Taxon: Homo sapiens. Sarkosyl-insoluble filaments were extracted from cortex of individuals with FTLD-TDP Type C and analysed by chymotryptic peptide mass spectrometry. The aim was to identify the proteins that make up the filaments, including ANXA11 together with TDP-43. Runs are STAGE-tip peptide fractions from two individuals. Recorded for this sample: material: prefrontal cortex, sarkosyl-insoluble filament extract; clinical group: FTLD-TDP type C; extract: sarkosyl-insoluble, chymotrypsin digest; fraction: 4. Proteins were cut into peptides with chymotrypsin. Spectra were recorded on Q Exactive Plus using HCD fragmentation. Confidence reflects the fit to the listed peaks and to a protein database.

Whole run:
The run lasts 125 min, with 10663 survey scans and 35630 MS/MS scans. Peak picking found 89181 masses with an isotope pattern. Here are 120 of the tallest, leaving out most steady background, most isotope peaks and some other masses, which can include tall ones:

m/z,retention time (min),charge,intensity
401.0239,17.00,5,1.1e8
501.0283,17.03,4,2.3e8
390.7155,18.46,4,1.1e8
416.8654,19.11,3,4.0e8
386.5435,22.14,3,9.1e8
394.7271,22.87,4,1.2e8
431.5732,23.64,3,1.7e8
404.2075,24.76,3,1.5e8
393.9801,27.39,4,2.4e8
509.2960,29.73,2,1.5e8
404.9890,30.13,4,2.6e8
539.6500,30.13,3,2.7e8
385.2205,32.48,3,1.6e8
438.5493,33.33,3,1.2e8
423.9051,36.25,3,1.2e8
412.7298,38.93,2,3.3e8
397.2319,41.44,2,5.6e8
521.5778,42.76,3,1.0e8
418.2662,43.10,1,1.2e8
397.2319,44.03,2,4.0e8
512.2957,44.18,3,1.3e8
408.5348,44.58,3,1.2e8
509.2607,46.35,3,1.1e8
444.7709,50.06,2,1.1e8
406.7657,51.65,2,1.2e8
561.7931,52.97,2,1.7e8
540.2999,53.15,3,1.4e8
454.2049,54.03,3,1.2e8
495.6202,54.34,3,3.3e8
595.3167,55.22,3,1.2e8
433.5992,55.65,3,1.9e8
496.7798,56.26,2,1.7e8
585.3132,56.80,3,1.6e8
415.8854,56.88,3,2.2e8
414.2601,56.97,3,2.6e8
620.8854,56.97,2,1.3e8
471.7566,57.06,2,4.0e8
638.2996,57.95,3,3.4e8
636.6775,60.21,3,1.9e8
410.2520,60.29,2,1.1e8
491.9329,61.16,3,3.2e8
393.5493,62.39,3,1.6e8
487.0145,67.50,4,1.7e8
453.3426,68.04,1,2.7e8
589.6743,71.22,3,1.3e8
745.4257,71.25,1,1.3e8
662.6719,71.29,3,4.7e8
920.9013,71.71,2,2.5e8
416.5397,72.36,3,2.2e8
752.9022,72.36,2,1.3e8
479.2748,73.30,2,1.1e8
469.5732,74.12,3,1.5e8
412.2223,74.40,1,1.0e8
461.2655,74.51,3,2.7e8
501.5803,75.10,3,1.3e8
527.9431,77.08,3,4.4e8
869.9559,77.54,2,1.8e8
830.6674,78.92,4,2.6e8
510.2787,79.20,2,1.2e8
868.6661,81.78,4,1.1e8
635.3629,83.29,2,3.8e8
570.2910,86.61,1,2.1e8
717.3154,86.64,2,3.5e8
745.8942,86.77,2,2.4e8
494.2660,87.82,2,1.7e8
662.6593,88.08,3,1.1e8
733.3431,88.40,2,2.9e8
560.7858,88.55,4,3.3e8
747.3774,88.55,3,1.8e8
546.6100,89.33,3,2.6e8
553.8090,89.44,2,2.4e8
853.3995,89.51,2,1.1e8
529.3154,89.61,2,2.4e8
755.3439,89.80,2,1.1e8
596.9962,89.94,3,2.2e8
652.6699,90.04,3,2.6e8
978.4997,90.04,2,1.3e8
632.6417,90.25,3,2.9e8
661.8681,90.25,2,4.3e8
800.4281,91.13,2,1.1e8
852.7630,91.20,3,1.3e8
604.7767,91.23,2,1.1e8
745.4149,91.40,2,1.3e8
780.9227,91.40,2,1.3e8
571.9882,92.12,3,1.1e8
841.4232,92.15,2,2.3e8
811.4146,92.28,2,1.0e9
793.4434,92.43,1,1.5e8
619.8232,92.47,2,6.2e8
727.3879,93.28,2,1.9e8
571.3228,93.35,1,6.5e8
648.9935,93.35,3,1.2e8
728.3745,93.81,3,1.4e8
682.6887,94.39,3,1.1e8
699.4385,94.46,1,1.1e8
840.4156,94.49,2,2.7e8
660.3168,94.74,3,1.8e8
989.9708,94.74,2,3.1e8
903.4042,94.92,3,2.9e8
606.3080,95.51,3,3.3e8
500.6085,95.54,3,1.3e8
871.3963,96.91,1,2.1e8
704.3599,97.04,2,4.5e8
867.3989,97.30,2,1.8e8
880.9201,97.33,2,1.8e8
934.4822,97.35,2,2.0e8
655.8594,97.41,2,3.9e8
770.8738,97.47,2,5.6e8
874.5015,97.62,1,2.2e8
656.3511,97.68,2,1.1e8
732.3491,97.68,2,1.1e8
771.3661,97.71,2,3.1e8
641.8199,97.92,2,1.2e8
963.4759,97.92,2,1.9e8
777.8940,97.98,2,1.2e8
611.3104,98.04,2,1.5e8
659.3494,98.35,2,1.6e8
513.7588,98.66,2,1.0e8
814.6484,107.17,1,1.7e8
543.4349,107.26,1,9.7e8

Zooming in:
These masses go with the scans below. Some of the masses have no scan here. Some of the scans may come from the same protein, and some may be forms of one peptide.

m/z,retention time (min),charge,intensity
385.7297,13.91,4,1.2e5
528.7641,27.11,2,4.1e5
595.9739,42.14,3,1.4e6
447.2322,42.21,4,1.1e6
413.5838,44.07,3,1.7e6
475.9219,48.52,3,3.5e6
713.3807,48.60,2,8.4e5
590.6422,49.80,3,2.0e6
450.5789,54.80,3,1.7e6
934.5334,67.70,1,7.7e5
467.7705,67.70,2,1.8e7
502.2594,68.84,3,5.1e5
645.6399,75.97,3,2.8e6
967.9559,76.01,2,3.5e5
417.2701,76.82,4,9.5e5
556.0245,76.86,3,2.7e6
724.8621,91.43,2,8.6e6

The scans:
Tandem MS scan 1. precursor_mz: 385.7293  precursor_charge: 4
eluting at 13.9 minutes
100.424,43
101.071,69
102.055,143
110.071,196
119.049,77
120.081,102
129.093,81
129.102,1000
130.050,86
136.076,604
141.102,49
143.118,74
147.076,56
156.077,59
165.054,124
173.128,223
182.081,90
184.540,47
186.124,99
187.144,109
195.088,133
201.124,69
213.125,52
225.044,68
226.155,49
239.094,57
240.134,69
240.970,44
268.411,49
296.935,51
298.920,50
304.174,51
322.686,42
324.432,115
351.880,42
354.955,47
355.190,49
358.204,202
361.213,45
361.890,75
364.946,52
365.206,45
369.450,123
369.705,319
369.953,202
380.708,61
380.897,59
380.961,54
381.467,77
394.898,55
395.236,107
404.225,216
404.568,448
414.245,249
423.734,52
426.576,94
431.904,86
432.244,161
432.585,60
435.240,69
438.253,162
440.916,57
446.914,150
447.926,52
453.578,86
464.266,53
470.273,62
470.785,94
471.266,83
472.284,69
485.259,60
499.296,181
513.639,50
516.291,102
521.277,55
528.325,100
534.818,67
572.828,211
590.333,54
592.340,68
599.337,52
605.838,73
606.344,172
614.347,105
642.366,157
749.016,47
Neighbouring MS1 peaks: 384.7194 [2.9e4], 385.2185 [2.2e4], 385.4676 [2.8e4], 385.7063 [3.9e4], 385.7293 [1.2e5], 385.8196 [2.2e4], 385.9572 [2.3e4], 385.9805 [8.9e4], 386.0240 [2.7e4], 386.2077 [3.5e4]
What each peak is:
- 101.071: Imm-Q
- 102.055: Imm-E
- 130.050: y1-NH3
- 147.076: y1
- 213.125: b2-NH3
- 381.467: prec-NH3(4+)
- 414.245: y7(2+)
- 470.785: y8(2+)
- 471.266: y13(3+)
- 472.284: b4
- 499.296: y9(2+)
- 528.325: y4
- 534.818: y10(2+)
- 590.333: y11-H2O(2+)
- 599.337: y11(2+)
- 642.366: y5
Best hit: KTIEAGIGKNPRKQ
Probability: 0.90
Competing matches: -

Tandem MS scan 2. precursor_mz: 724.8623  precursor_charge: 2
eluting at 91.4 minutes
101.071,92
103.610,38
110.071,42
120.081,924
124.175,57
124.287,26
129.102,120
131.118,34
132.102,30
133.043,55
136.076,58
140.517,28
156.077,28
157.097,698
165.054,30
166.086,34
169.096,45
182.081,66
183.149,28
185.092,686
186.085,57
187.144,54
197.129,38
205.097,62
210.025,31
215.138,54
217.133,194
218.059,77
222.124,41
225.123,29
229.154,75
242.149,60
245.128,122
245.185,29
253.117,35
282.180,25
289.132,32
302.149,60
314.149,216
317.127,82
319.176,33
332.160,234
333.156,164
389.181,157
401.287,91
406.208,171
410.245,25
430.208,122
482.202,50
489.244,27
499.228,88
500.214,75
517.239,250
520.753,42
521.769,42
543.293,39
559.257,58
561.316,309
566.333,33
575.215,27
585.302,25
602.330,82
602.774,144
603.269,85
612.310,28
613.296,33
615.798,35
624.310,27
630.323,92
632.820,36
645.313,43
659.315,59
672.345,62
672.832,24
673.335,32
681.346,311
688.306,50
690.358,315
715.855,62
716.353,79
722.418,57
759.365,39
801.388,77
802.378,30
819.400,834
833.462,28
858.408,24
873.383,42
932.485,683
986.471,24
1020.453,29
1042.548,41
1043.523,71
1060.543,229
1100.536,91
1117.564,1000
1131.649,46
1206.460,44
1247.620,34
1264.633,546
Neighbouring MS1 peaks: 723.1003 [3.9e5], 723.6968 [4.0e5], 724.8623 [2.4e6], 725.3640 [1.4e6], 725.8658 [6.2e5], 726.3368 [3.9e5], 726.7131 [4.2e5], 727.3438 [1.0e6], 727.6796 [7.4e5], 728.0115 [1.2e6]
What each peak is:
- 101.071: Imm-Q
- 120.081: Imm-F
- 132.102: y1
- 133.043: Imm-C(cam)
- 157.097: a2
- 185.092: b2
- 186.085: internal-GQ
- 205.097: internal-FG
- 217.133: internal-PF-CO
- 242.149: internal-QI
- 245.128: internal-PF
- 245.185: y2
- 302.149: internal-PFG
- 314.149: b3-H2O
- 332.160: b3
- 333.156: internal-FGQ
- 389.181: b4
- 401.287: y3
- 430.208: internal-PFGQ
- 489.244: a5
- 499.228: b5-H2O
- 500.214: b5-NH3
- 517.239: b5
- 521.769: y8-H2O(2+)
- 543.293: internal-PFGQI
- 561.316: y4
- 602.330: a6
- 602.774: b10(2+)
- 612.310: b6-H2O
- 613.296: b6-NH3
- 624.310: y10-NH3(2+)
- 630.323: b6
- 632.820: y10(2+)
- 659.315: b11(2+)
- 672.345: y5-H2O
- 672.832: y11-NH3(2+)
- 673.335: y5-NH3
- 681.346: y11(2+)
- 690.358: y5
- 715.855: prec-H2O(2+)
- 716.353: prec-NH3(2+)
- 759.365: b7
- 801.388: y6-H2O
- 802.378: y6-NH3
- 819.400: y6
- 932.485: y7
- 1043.523: y8-NH3
- 1060.543: y8
- 1100.536: y9-NH3
- 1117.564: y9
- 1264.633: y10
Best hit: SPFGQIEEC(cam)RIL
Probability: 0.99
Competing matches: -

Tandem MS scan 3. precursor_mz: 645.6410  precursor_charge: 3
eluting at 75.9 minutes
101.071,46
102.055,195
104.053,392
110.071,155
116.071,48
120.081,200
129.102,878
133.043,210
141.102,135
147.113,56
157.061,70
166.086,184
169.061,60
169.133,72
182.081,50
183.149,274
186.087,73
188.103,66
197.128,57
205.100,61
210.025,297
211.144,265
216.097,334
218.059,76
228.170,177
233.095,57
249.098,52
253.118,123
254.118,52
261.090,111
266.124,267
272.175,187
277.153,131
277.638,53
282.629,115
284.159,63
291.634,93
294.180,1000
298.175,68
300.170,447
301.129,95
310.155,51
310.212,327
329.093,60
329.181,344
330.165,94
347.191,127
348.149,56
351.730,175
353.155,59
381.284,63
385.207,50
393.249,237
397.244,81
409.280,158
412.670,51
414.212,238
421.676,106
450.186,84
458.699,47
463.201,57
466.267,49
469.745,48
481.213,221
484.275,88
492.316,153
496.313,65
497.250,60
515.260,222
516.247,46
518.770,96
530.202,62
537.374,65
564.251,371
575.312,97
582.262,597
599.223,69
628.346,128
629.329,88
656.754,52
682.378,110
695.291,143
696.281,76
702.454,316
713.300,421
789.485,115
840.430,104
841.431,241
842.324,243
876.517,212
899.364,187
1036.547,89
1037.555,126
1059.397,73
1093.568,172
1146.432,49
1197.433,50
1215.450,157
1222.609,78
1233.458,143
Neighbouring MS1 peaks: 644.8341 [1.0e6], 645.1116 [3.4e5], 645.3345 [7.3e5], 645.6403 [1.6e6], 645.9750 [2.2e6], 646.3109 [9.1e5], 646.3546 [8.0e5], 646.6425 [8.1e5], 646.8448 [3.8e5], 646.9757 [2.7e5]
What each peak is:
- 101.071: Imm-Q
- 102.055: Imm-E
- 104.053: Imm-M
- 110.071: Imm-H
- 120.081: Imm-F
- 133.043: Imm-C(cam)
- 166.086: y1
- 183.149: internal-PI-CO
- 188.103: internal-QS-CO
- 197.128: y3(2+)
- 205.100: internal-TM-CO
- 211.144: internal-PI
- 216.097: internal-QS
- 218.059: internal-GC(cam)
- 228.170: internal-VK
- 233.095: internal-TM
- 249.098: b2-NH3
- 261.090: internal-ME
- 266.124: b2
- 277.153: y2-NH3
- 282.629: b5-H2O(2+)
- 291.634: b5(2+)
- 294.180: y2
- 298.175: internal-SPI
- 310.212: internal-PIV
- 348.149: b6-H2O(2+)
- 351.730: y6(2+)
- 353.155: b3
- 385.207: internal-SSPI
- 393.249: y3
- 397.244: internal-SPIV
- 409.280: internal-PIVV
- 412.670: b7-H2O(2+)
- 421.676: b7(2+)
- 450.186: b8(2+)
- 463.201: b4-H2O
- 481.213: b4
- 492.316: y4
- 530.202: b9(2+)
- 537.374: internal-PIVVK
- 564.251: b5-H2O
- 582.262: b5
- 656.754: b12-H2O(2+)
- 695.291: b6-H2O
- 696.281: b6-NH3
- 702.454: y6
- 713.300: b6
- 789.485: y7
- 876.517: y8
- 899.364: b8
- 1036.547: y9
- 1059.397: b9
- 1093.568: y10
- 1146.432: b10
- 1215.450: b11-H2O
- 1222.609: y11
- 1233.458: b11
Best hit: HQSQTMEGC(cam)SSPIVVKF
Probability: 0.99
Competing matches: -

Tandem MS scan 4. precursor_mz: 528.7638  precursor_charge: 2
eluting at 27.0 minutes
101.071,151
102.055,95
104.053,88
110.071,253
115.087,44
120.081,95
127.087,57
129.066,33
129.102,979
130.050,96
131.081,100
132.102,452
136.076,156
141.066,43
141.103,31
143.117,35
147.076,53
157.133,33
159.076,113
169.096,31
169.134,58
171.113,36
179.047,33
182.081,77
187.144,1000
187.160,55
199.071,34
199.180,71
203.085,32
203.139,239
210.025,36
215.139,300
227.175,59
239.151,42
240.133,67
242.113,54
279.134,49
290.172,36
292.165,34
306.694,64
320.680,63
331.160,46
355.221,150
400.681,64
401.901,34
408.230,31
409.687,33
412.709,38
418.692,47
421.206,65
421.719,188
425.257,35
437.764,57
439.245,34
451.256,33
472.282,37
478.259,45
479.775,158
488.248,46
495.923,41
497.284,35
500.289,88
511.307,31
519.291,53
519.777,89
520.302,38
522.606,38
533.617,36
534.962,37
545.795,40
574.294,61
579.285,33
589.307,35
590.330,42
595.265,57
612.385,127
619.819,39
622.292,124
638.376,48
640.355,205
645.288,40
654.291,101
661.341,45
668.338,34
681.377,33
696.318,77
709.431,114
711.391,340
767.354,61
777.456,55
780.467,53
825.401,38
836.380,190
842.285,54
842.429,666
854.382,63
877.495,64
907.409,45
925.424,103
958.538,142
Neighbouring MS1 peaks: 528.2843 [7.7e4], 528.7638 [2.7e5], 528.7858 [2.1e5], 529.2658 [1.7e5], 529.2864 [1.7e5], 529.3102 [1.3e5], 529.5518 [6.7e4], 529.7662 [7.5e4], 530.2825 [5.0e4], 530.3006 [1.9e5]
What each peak is:
- 102.055: Imm-E
- 132.102: y1
- 136.076: Imm-Y
- 203.139: y2
- 290.172: y3
- 292.165: b2
- 418.692: b8-H2O(2+)
- 421.206: b3
- 595.265: b5
- 696.318: b6
- 767.354: b7
- 836.380: b8-H2O
- 854.382: b8
- 907.409: b9-H2O
- 925.424: b9
Best hit: KYESSTASAL
Probability: 0.99
Competing matches: -

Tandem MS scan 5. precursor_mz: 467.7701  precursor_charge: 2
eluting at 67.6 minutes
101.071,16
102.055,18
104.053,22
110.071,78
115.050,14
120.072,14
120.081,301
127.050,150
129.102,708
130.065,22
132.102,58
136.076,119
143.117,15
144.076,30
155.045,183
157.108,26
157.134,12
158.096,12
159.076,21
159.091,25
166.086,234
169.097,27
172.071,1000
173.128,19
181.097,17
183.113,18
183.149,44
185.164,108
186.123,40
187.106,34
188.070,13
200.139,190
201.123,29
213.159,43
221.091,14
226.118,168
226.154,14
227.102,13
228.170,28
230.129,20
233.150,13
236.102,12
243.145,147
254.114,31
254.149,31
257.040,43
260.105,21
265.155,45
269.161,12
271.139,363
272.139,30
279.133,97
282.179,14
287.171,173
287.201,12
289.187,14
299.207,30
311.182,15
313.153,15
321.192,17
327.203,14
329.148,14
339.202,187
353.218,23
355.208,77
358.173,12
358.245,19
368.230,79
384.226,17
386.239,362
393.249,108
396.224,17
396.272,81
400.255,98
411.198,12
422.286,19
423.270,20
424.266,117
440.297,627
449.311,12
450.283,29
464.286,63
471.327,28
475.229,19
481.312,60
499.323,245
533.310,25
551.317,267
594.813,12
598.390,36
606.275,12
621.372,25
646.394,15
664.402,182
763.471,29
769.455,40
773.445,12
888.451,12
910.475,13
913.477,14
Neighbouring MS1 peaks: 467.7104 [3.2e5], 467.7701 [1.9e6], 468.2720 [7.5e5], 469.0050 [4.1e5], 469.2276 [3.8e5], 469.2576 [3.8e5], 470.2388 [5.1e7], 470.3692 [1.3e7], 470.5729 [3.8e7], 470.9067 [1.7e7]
What each peak is:
- 120.081: Imm-F
- 144.076: a2
- 155.045: b2-NH3
- 166.086: y1
- 172.071: b2
- 243.145: a3
- 254.114: b3-NH3
- 265.155: y2
- 269.161: internal-SAK-H2O
- 271.139: b3
- 287.171: internal-SAK
- 299.207: internal-AKV
- 327.203: internal-NVI
- 384.226: b4
- 386.239: internal-SAKV
- 393.249: y3
- 400.255: internal-ISAK
- 464.286: y4
- 533.310: y5-H2O
- 551.317: y5
- 646.394: y6-H2O
- 664.402: y6
- 763.471: y7
- 769.455: b8
Best hit: GNVISAKVF
Probability: 0.99
Competing matches: -

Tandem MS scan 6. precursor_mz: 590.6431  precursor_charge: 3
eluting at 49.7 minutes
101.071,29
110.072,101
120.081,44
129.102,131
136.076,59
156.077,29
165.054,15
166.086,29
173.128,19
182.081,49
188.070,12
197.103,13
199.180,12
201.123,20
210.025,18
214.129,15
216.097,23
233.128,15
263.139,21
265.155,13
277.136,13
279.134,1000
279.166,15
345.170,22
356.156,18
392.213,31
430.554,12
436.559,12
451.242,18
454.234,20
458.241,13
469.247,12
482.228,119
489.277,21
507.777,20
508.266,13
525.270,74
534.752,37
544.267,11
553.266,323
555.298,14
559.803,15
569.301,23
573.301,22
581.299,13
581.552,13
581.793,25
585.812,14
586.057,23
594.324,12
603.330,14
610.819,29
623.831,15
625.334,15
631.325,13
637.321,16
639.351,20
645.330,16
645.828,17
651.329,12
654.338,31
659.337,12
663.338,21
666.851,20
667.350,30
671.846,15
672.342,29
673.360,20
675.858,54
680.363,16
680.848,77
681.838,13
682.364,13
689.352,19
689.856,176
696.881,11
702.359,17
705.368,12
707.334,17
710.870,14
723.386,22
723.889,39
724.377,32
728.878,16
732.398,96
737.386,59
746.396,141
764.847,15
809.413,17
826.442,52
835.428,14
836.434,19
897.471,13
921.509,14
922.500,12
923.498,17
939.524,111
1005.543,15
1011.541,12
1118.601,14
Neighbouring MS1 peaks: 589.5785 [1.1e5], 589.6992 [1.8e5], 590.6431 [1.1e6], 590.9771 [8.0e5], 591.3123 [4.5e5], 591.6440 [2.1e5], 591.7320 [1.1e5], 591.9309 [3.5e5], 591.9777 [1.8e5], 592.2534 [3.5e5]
What each peak is:
- 101.071: Imm-Q
- 110.072: Imm-H
- 136.076: Imm-Y
- 173.128: internal-LS-CO
- 182.081: y1
- 197.103: b2-NH3
- 201.123: internal-LS
- 214.129: b2
- 216.097: internal-SQ
- 277.136: b5(2+)
- 279.134: y2
- 345.170: b3
- 392.213: y3
- 454.234: a4
- 482.228: b4
- 525.270: a5
- 553.266: b5
- 610.819: b12(2+)
- 645.330: b13-H2O(2+)
- 645.828: b13-NH3(2+)
- 654.338: b13(2+)
- 680.848: b14-H2O(2+)
- 689.856: b14(2+)
- 707.334: b7
- 737.386: b15-H2O(2+)
- 746.396: b15(2+)
- 835.428: b8
- 1005.543: b10
Best hit: GRMHAPGKGLSQSALPY
Probability: 0.99
Competing matches: -

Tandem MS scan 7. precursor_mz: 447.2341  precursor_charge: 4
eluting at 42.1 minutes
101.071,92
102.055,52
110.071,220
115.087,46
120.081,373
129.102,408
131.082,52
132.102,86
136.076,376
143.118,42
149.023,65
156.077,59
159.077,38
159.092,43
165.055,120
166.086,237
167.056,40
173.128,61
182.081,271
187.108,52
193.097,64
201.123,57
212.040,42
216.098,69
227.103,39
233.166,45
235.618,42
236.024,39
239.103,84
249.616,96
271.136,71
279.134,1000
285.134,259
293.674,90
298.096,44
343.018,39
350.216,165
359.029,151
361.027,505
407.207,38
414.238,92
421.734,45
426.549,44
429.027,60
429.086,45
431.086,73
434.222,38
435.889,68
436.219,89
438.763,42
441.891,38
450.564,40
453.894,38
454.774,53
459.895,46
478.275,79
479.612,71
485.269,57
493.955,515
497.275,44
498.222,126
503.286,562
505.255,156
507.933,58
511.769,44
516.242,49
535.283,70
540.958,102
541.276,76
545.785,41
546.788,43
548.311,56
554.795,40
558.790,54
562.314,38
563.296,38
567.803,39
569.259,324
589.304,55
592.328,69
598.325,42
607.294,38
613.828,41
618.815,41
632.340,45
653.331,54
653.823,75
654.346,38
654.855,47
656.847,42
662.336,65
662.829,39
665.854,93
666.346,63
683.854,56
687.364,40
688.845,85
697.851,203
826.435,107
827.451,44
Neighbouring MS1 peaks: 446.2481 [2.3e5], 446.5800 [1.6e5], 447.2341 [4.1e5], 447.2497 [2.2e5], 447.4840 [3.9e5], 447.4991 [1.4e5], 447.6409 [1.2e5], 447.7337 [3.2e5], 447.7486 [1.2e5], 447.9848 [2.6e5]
Compared with scan 6, the neutral mass is about 16.00 Da heavier. Recurring here: that scan's y1 and y2. Shifted by that mass, divided by the ion's charge: that scan's b4 to 498.222, b5 to 569.259, b5(2+) to 285.134, b12(2+) to 618.815, b13(2+) to 662.336.
What each peak is:
- 101.071: Imm-Q
- 110.071: Imm-H
- 136.076: Imm-Y
- 182.081: y1
- 249.616: b4(2+)
- 279.134: y2
- 285.134: b5(2+)
- 441.891: b13(3+)
- 498.222: b4
- 545.785: b11-H2O(2+)
- 569.259: b5
- 618.815: b12(2+)
- 653.331: b13-H2O(2+)
- 653.823: b13-NH3(2+)
- 662.336: b13(2+)
- 688.845: b14-H2O(2+)
- 697.851: b14(2+)
Best hit: GRM(ox)HAPGKGLSQSALPY
Probability: 0.90
Competing matches: -

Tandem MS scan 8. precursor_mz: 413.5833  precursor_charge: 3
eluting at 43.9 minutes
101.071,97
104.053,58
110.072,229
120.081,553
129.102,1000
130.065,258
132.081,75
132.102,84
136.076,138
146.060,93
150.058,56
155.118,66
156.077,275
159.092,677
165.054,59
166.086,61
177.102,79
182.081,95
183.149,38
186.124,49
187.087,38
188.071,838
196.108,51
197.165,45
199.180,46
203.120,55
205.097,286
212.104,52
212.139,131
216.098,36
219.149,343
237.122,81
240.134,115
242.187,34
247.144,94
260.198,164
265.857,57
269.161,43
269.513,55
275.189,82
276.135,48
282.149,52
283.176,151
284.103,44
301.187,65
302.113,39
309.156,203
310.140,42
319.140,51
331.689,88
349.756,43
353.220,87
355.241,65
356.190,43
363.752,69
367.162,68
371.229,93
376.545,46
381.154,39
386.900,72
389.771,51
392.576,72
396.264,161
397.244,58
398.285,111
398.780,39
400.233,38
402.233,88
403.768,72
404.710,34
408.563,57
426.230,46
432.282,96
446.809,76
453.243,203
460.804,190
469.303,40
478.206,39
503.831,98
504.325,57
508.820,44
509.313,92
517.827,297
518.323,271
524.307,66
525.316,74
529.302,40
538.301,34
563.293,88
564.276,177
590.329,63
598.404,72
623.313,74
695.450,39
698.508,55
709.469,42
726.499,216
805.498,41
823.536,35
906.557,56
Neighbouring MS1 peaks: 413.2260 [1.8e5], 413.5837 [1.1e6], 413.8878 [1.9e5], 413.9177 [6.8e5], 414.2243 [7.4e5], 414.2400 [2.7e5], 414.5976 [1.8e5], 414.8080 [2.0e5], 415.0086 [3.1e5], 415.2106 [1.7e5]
What each peak is:
- 159.092: Imm-W
- 187.087: y1-H2O
- 205.097: y1
- 212.139: b2-H2O
- 302.113: y2-NH3
- 319.140: y2
- 355.241: b6-NH3(2+)
- 363.752: b6(2+)
- 403.768: b7-NH3(2+)
- 460.804: b8(2+)
- 508.820: b9-H2O(2+)
- 509.313: b9-NH3(2+)
- 517.827: b9(2+)
- 709.469: b6-NH3
- 726.499: b6
Best hit: KTKRVLPPNW
Probability: 0.90
Competing matches: -

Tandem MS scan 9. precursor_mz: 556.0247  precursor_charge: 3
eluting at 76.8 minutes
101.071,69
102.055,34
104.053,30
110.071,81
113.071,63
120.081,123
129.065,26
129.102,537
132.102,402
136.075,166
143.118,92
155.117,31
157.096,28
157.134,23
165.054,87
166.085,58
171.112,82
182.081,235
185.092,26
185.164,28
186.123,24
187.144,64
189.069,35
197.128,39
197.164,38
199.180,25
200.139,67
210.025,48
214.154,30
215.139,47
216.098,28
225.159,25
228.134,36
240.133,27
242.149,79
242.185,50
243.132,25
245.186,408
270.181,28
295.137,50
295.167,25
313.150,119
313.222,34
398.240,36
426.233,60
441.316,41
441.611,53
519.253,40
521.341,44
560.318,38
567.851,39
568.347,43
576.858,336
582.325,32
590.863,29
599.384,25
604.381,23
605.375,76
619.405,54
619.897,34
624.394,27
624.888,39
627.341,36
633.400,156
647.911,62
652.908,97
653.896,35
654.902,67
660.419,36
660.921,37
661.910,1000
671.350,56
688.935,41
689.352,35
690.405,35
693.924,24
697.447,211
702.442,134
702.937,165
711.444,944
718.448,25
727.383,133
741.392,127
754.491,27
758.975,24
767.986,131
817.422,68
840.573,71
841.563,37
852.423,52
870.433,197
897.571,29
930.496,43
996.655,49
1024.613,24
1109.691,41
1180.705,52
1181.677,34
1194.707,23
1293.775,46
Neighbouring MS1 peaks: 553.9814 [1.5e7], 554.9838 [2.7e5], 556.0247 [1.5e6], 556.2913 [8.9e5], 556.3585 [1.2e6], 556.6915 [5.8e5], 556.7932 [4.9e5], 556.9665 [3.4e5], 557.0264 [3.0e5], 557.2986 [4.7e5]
What each peak is:
- 101.071: Imm-Q
- 129.102: internal-GV-CO
- 132.102: y1
- 143.118: internal-GL-CO
- 157.096: internal-GV
- 171.112: internal-GL
- 185.092: internal-PS
- 186.123: internal-KG
- 187.144: internal-LT-CO
- 197.128: internal-LT-H2O
- 200.139: internal-AK
- 215.139: internal-LT
- 216.098: internal-SQ
- 225.159: b2-NH3
- 242.185: b2
- 245.186: y2
- 270.181: internal-IGV
- 295.137: internal-PSQ-H2O
- 313.150: internal-PSQ
- 313.222: b3
- 398.240: internal-QIGV
- 426.233: internal-PSQI
- 441.316: b4
- 567.851: b11-H2O(2+)
- 568.347: b11-NH3(2+)
- 576.858: b11(2+)
- 582.325: internal-PSQIGV
- 624.394: b12-H2O(2+)
- 624.888: b12-NH3(2+)
- 633.400: b12(2+)
- 652.908: b13-H2O(2+)
- 661.910: b13(2+)
- 702.442: b14-H2O(2+)
- 702.937: b14-NH3(2+)
- 711.444: b14(2+)
- 758.975: b15-H2O(2+)
- 767.986: b15(2+)
- 840.573: b8
Best hit: KLAKKGLTPSQIGVIL
Probability: 0.99
Competing matches: -
Probable second peptide in the scan: AGIENKFGLY, charge 2, m/z 556.29; its peaks: b2 129.065, y1 182.081, b3 242.149, y2 295.167, y6 741.392, b8 817.422, y7 870.433, b9 930.496

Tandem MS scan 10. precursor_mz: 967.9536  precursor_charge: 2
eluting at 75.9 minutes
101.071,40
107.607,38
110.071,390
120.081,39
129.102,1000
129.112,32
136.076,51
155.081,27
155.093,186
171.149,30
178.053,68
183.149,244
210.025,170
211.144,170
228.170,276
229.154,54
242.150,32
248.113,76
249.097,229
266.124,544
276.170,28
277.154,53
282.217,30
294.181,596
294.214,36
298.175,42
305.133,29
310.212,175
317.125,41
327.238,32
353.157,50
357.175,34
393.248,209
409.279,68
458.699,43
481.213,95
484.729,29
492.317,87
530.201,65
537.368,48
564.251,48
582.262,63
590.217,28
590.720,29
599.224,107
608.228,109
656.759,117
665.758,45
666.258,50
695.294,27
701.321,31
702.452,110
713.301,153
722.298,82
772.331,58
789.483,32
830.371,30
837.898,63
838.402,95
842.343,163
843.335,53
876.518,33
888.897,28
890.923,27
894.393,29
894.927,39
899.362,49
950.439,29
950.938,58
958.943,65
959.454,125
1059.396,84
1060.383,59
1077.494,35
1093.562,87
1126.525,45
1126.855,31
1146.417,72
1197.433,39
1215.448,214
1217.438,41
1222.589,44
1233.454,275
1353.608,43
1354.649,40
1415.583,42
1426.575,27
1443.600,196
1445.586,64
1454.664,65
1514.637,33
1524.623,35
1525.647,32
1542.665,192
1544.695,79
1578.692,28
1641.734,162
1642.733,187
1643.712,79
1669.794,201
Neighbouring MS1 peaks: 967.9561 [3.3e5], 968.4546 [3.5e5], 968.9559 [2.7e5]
Same neutral mass as scan 3, at another charge and at about the same time. The peaks in common include scan 3's b11, y2, y3, y4, y6, y7, y8 and y10.
What each peak is:
- 101.071: Imm-Q
- 110.071: Imm-H
- 120.081: Imm-F
- 183.149: internal-PI-CO
- 211.144: internal-PI
- 228.170: internal-VK
- 248.113: b2-H2O
- 249.097: b2-NH3
- 266.124: b2
- 276.170: y2-H2O
- 277.154: y2-NH3
- 294.181: y2
- 298.175: internal-SPI
- 310.212: internal-PIV
- 327.238: internal-VVK
- 353.157: b3
- 393.248: y3
- 409.279: internal-PIVV
- 481.213: b4
- 492.317: y4
- 530.201: b9(2+)
- 564.251: b5-H2O
- 582.262: b5
- 608.228: b11-H2O(2+)
- 656.759: b12-H2O(2+)
- 665.758: b12(2+)
- 666.258: b12(2+)+i
- 695.294: b6-H2O
- 702.452: y6
- 713.301: b6
- 722.298: b13(2+)
- 789.483: y7
- 842.343: b7
- 876.518: y8
- 890.923: y16-NH3(2+)
- 899.362: b8
- 958.943: prec-H2O(2+)
- 959.454: prec-NH3(2+)
- 1059.396: b9
- 1093.562: y10
- 1146.417: b10
- 1215.448: b11-H2O
- 1233.454: b11
- 1426.575: b13-NH3
- 1443.600: b13
- 1525.647: b14-NH3
- 1542.665: b14
- 1641.734: b15
- 1642.733: b15+i
- 1669.794: y15
Best hit: HQSQTMEGC(cam)SSPIVVKF
Probability: 0.99
Competing matches: -

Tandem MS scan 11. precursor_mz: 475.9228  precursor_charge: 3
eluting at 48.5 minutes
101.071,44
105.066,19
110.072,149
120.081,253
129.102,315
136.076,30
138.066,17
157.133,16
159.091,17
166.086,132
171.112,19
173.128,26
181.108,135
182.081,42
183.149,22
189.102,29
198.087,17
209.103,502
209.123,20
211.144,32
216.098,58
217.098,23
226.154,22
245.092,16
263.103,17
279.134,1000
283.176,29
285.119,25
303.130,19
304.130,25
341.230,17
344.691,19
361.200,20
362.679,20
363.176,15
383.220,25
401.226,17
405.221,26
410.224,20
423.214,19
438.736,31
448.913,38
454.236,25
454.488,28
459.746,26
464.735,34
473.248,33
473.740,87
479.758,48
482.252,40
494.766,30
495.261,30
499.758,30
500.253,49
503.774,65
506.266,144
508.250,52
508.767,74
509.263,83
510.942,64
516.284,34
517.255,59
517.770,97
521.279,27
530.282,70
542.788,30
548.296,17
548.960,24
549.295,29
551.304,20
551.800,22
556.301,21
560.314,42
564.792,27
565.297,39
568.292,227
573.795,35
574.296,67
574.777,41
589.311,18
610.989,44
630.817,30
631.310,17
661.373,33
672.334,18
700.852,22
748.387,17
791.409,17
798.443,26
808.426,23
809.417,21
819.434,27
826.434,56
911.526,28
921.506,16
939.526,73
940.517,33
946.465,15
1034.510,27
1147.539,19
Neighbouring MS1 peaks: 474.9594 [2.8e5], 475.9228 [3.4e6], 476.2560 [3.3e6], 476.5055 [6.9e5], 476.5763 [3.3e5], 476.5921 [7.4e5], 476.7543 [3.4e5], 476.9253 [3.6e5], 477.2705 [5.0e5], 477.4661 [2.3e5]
Compared with scan 6, the neutral mass is about 344.16 Da lighter. Recurring here: scan 6's y1 and y2. Moved by the same mass, divided by the ion's charge: scan 6's b5 to 209.103 (b2 here), b7 to 363.176 (b4 here), b10 to 661.373 (b7 here), b12(2+) to 438.736 (b9(2+) here), b13(2+) to 482.252 (b10(2+) here).
What each peak is:
- 101.071: Imm-Q
- 110.072: Imm-H
- 136.076: Imm-Y
- 171.112: internal-GL
- 181.108: a2
- 182.081: y1
- 183.149: internal-LP-CO
- 198.087: internal-SQ-H2O
- 209.103: b2
- 211.144: internal-LP
- 216.098: internal-SQ
- 279.134: y2
- 283.176: internal-PGK
- 285.119: internal-SQS-H2O
- 303.130: internal-SQS
- 363.176: b4
- 438.736: b9(2+)
- 473.248: b10-H2O(2+)
- 473.740: b10-NH3(2+)
- 482.252: b10(2+)
- 508.767: b11-H2O(2+)
- 509.263: b11-NH3(2+)
- 517.770: b11(2+)
- 530.282: b6-H2O
- 548.296: b6
- 551.800: y11-H2O(2+)
- 661.373: b7
- 946.465: b10-NH3
Best hit: HAPGKGLSQSALPY
Probability: 0.99
Competing matches: -

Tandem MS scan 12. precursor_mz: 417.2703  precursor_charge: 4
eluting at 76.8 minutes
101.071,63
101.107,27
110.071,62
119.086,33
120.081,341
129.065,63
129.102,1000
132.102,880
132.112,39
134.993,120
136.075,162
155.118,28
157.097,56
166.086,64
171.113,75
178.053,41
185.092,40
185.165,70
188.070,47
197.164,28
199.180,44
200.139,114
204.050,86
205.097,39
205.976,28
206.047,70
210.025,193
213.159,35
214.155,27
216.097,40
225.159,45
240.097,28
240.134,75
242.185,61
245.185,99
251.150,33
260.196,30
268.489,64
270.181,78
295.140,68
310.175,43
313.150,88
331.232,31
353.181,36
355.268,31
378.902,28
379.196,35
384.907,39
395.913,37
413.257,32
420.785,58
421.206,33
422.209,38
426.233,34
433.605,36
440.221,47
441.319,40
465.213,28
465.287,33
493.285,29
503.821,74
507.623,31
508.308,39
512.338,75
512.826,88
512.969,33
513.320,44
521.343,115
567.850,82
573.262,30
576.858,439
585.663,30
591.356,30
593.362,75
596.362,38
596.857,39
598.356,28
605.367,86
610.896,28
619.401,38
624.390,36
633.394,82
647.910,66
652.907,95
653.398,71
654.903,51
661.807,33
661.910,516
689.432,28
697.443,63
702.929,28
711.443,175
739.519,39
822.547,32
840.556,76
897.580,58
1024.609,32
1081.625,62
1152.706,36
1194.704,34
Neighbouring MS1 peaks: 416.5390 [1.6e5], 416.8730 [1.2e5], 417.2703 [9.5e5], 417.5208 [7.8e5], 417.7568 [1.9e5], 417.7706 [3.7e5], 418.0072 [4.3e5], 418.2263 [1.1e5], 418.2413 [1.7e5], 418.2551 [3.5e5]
Same neutral mass as scan 9, at another charge and at about the same time. Shared peaks include scan 9's b4, b8, b11(2+), b12(2+), b13(2+), b14(2+), y1 and y2.
What each peak is:
- 101.071: Imm-Q
- 101.107: a1
- 132.102: y1
- 225.159: b2-NH3
- 242.185: b2
- 245.185: y2
- 270.181: internal-IGV
- 295.140: internal-PSQ-H2O
- 313.150: internal-PSQ
- 384.907: b11(3+)
- 420.785: b8(2+)
- 426.233: internal-PSQI
- 441.319: b4
- 503.821: b10-H2O(2+)
- 512.826: b10(2+)
- 513.320: y15(3+)
- 567.850: b11-H2O(2+)
- 576.858: b11(2+)
- 624.390: b12-H2O(2+)
- 633.394: b12(2+)
- 652.907: b13-H2O(2+)
- 653.398: b13-NH3(2+)
- 661.910: b13(2+)
- 702.929: b14-NH3(2+)
- 711.443: b14(2+)
- 739.519: b7
- 822.547: b8-H2O
- 840.556: b8
- 1152.706: b11
Best hit: KLAKKGLTPSQIGVIL
Probability: 0.99
Competing matches: -

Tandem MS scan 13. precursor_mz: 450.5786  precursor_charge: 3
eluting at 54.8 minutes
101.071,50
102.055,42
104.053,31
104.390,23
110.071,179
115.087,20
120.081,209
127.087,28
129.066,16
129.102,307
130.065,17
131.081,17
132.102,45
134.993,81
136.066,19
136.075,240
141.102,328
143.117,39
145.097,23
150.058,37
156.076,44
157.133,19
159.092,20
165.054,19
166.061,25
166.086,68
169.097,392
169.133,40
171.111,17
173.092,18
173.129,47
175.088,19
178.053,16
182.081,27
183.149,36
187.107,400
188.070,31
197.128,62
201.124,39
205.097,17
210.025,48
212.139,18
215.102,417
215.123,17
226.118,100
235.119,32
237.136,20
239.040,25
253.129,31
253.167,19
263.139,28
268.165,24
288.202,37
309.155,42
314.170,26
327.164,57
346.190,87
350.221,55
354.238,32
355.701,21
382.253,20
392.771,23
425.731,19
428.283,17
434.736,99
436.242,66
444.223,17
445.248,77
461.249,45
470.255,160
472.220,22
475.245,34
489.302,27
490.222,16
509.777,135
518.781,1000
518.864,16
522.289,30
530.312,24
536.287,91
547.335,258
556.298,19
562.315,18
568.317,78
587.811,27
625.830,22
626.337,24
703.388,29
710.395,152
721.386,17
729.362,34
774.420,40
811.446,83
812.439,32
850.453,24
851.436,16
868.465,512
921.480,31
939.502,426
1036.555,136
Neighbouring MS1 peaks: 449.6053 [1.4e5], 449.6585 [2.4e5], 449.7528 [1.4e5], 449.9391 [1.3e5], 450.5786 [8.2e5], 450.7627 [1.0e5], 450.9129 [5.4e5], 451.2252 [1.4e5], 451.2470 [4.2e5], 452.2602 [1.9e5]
What each peak is:
- 101.071: internal-AG-CO
- 120.081: Imm-F
- 129.066: internal-AG
- 136.075: Imm-Y
- 141.102: internal-PA-CO
- 166.086: y1
- 169.097: internal-PA
- 169.133: internal-VP-CO
- 187.107: a2
- 197.128: internal-VP
- 215.102: b2
- 226.118: internal-PAG
- 268.165: internal-VPA
- 314.170: b3
- 327.164: internal-PAGT
- 346.190: y9(3+)
- 355.701: y5(2+)
- 382.253: internal-PRK
- 425.731: y7-H2O(2+)
- 434.736: y7(2+)
- 461.249: y8-H2O(2+)
- 470.255: y8(2+)
- 509.777: y9-H2O(2+)
- 518.781: y9(2+)
- 530.312: y4-NH3
- 547.335: y4
- 568.317: y10(2+)
- 625.830: y11(2+)
- 626.337: y11(2+)+i
- 710.395: y5
- 811.446: y6
- 850.453: y7-H2O
- 851.436: y7-NH3
- 868.465: y7
- 939.502: y8
- 1036.555: y9
Best hit: VDVPAGTYPRKF
Probability: 0.99
Competing matches: -

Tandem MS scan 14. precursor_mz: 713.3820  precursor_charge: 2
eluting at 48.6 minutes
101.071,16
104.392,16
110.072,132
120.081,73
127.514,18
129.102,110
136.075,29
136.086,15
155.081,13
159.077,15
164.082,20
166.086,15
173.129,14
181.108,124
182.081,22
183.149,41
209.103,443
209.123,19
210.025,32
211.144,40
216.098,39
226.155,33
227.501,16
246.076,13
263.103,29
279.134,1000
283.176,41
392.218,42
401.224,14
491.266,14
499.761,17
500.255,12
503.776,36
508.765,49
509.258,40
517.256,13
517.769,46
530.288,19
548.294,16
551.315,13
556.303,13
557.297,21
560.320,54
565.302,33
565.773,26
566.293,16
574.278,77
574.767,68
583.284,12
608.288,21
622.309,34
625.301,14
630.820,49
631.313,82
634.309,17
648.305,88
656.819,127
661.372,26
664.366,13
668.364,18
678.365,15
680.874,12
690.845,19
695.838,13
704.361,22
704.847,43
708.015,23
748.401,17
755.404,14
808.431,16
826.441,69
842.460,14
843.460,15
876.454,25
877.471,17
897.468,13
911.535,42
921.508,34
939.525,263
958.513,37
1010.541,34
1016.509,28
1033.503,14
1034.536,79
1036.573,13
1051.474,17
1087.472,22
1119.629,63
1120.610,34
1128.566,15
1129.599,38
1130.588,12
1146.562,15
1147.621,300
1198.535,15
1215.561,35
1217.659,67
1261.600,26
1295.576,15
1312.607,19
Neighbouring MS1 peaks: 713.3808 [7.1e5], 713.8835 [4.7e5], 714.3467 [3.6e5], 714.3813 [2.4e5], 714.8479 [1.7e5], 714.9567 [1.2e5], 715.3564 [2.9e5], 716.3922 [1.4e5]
The same neutral mass as scan 11, in a different charge state and at about the same time. The peaks in common include scan 11's b2, b6, b7, b11(2+), y1 and y2.
What each peak is:
- 101.071: Imm-Q
- 110.072: Imm-H
- 136.075: Imm-Y
- 155.081: internal-PG
- 159.077: internal-SA
- 181.108: a2
- 182.081: y1
- 183.149: internal-LP-CO
- 209.103: b2
- 211.144: internal-LP
- 216.098: internal-SQ
- 279.134: y2
- 283.176: internal-PGK
- 392.218: y3
- 491.266: b5
- 508.765: b11-H2O(2+)
- 509.258: b11-NH3(2+)
- 517.769: b11(2+)
- 530.288: b6-H2O
- 548.294: b6
- 565.302: b12-H2O(2+)
- 661.372: b7
- 704.361: prec-H2O(2+)
- 748.401: b8
- 876.454: b9
- 1016.509: b11-H2O
- 1034.536: b11
- 1119.629: a12
- 1120.610: y11
- 1129.599: b12-H2O
- 1130.588: b12-NH3
- 1147.621: b12
- 1217.659: y12
Best hit: HAPGKGLSQSALPY
Probability: 0.90
Competing matches: -

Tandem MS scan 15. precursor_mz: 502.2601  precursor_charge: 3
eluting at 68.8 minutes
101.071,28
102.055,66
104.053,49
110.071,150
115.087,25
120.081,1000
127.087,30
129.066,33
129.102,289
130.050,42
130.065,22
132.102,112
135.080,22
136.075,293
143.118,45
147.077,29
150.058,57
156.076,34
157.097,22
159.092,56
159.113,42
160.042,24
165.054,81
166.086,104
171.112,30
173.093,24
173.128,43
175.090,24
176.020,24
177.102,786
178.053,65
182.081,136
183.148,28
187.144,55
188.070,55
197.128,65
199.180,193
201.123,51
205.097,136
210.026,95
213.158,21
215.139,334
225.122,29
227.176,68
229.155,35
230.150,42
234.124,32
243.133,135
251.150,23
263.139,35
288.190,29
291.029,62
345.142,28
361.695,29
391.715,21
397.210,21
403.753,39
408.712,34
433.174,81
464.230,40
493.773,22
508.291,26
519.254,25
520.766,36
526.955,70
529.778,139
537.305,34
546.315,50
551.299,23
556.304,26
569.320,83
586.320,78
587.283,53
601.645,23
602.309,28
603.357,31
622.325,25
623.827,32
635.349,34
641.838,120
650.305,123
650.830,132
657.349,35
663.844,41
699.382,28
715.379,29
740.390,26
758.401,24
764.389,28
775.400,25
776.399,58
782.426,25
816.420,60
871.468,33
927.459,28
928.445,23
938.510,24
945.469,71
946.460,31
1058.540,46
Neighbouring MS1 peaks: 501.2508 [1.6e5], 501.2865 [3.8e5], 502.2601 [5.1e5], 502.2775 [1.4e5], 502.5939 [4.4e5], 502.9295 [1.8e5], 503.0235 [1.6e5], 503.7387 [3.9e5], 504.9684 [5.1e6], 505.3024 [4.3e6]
What each peak is:
- 102.055: Imm-E
- 120.081: Imm-F
- 136.075: Imm-Y
- 177.102: a2
- 182.081: y1
- 199.180: internal-II-CO
- 205.097: b2
- 215.139: internal-EI-CO
- 225.122: internal-EI-H2O
- 227.176: internal-II
- 230.150: internal-TK
- 243.133: internal-EI
- 345.142: y2
- 408.712: y6(2+)
- 464.230: y7-H2O(2+)
- 520.766: y8-H2O(2+)
- 529.778: y8(2+)
- 586.320: y9(2+)
- 587.283: y4
- 641.838: y10-H2O(2+)
- 650.830: y10(2+)
- 715.379: y5
- 816.420: y6
- 927.459: y7-H2O
- 928.445: y7-NH3
- 945.469: y7
- 1058.540: y8
Best hit: GFEIIETKKNYY
Probability: 0.99
Competing matches: -

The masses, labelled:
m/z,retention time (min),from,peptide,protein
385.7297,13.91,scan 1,KTIEAGIGKNPRKQ,ARHGAP5
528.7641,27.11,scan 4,KYESSTASAL,RPS13
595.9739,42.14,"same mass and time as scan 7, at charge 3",GRM(ox)HAPGKGLSQSALPY,RPS13
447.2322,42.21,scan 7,GRM(ox)HAPGKGLSQSALPY,RPS13
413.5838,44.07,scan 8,KTKRVLPPNW,RPS13
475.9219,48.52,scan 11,HAPGKGLSQSALPY,RPS13
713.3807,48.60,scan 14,HAPGKGLSQSALPY,RPS13
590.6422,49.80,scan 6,GRMHAPGKGLSQSALPY,RPS13
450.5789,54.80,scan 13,VDVPAGTYPRKF,ARHGAP5
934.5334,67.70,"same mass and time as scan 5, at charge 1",GNVISAKVF,CELF2
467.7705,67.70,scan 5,GNVISAKVF,CELF2
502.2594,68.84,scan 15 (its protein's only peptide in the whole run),GFEIIETKKNYY,NAA50 (rests on one peptide)
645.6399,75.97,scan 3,HQSQTMEGC(cam)SSPIVVKF,CELF2
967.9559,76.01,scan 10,HQSQTMEGC(cam)SSPIVVKF,CELF2
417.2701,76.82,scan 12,KLAKKGLTPSQIGVIL,RPS13
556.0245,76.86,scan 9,KLAKKGLTPSQIGVIL,RPS13
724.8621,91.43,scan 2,SPFGQIEEC(cam)RIL,CELF2

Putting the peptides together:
- Scans 1 and 13: 2 peptides of Rho GTPase-activating protein 5 (ARHGAP5, Q13017). These scans cover residues 730-741 and 1060-1073 of its 1502 residues.
- Scans 2, 3, 5 and 10: 3 peptides of CUGBP Elav-like family member 2 (CELF2, O95319). These scans cover residues 153-164, 193-209 and 447-455 of its 508 residues.
- Scans 4, 6, 7, 8, 9, 11, 12 and 14: 5 peptides of Small ribosomal subunit protein uS15 (RPS13, P62277). These scans cover residues 2-18, 39-54 and 130-149 of its 151 residues.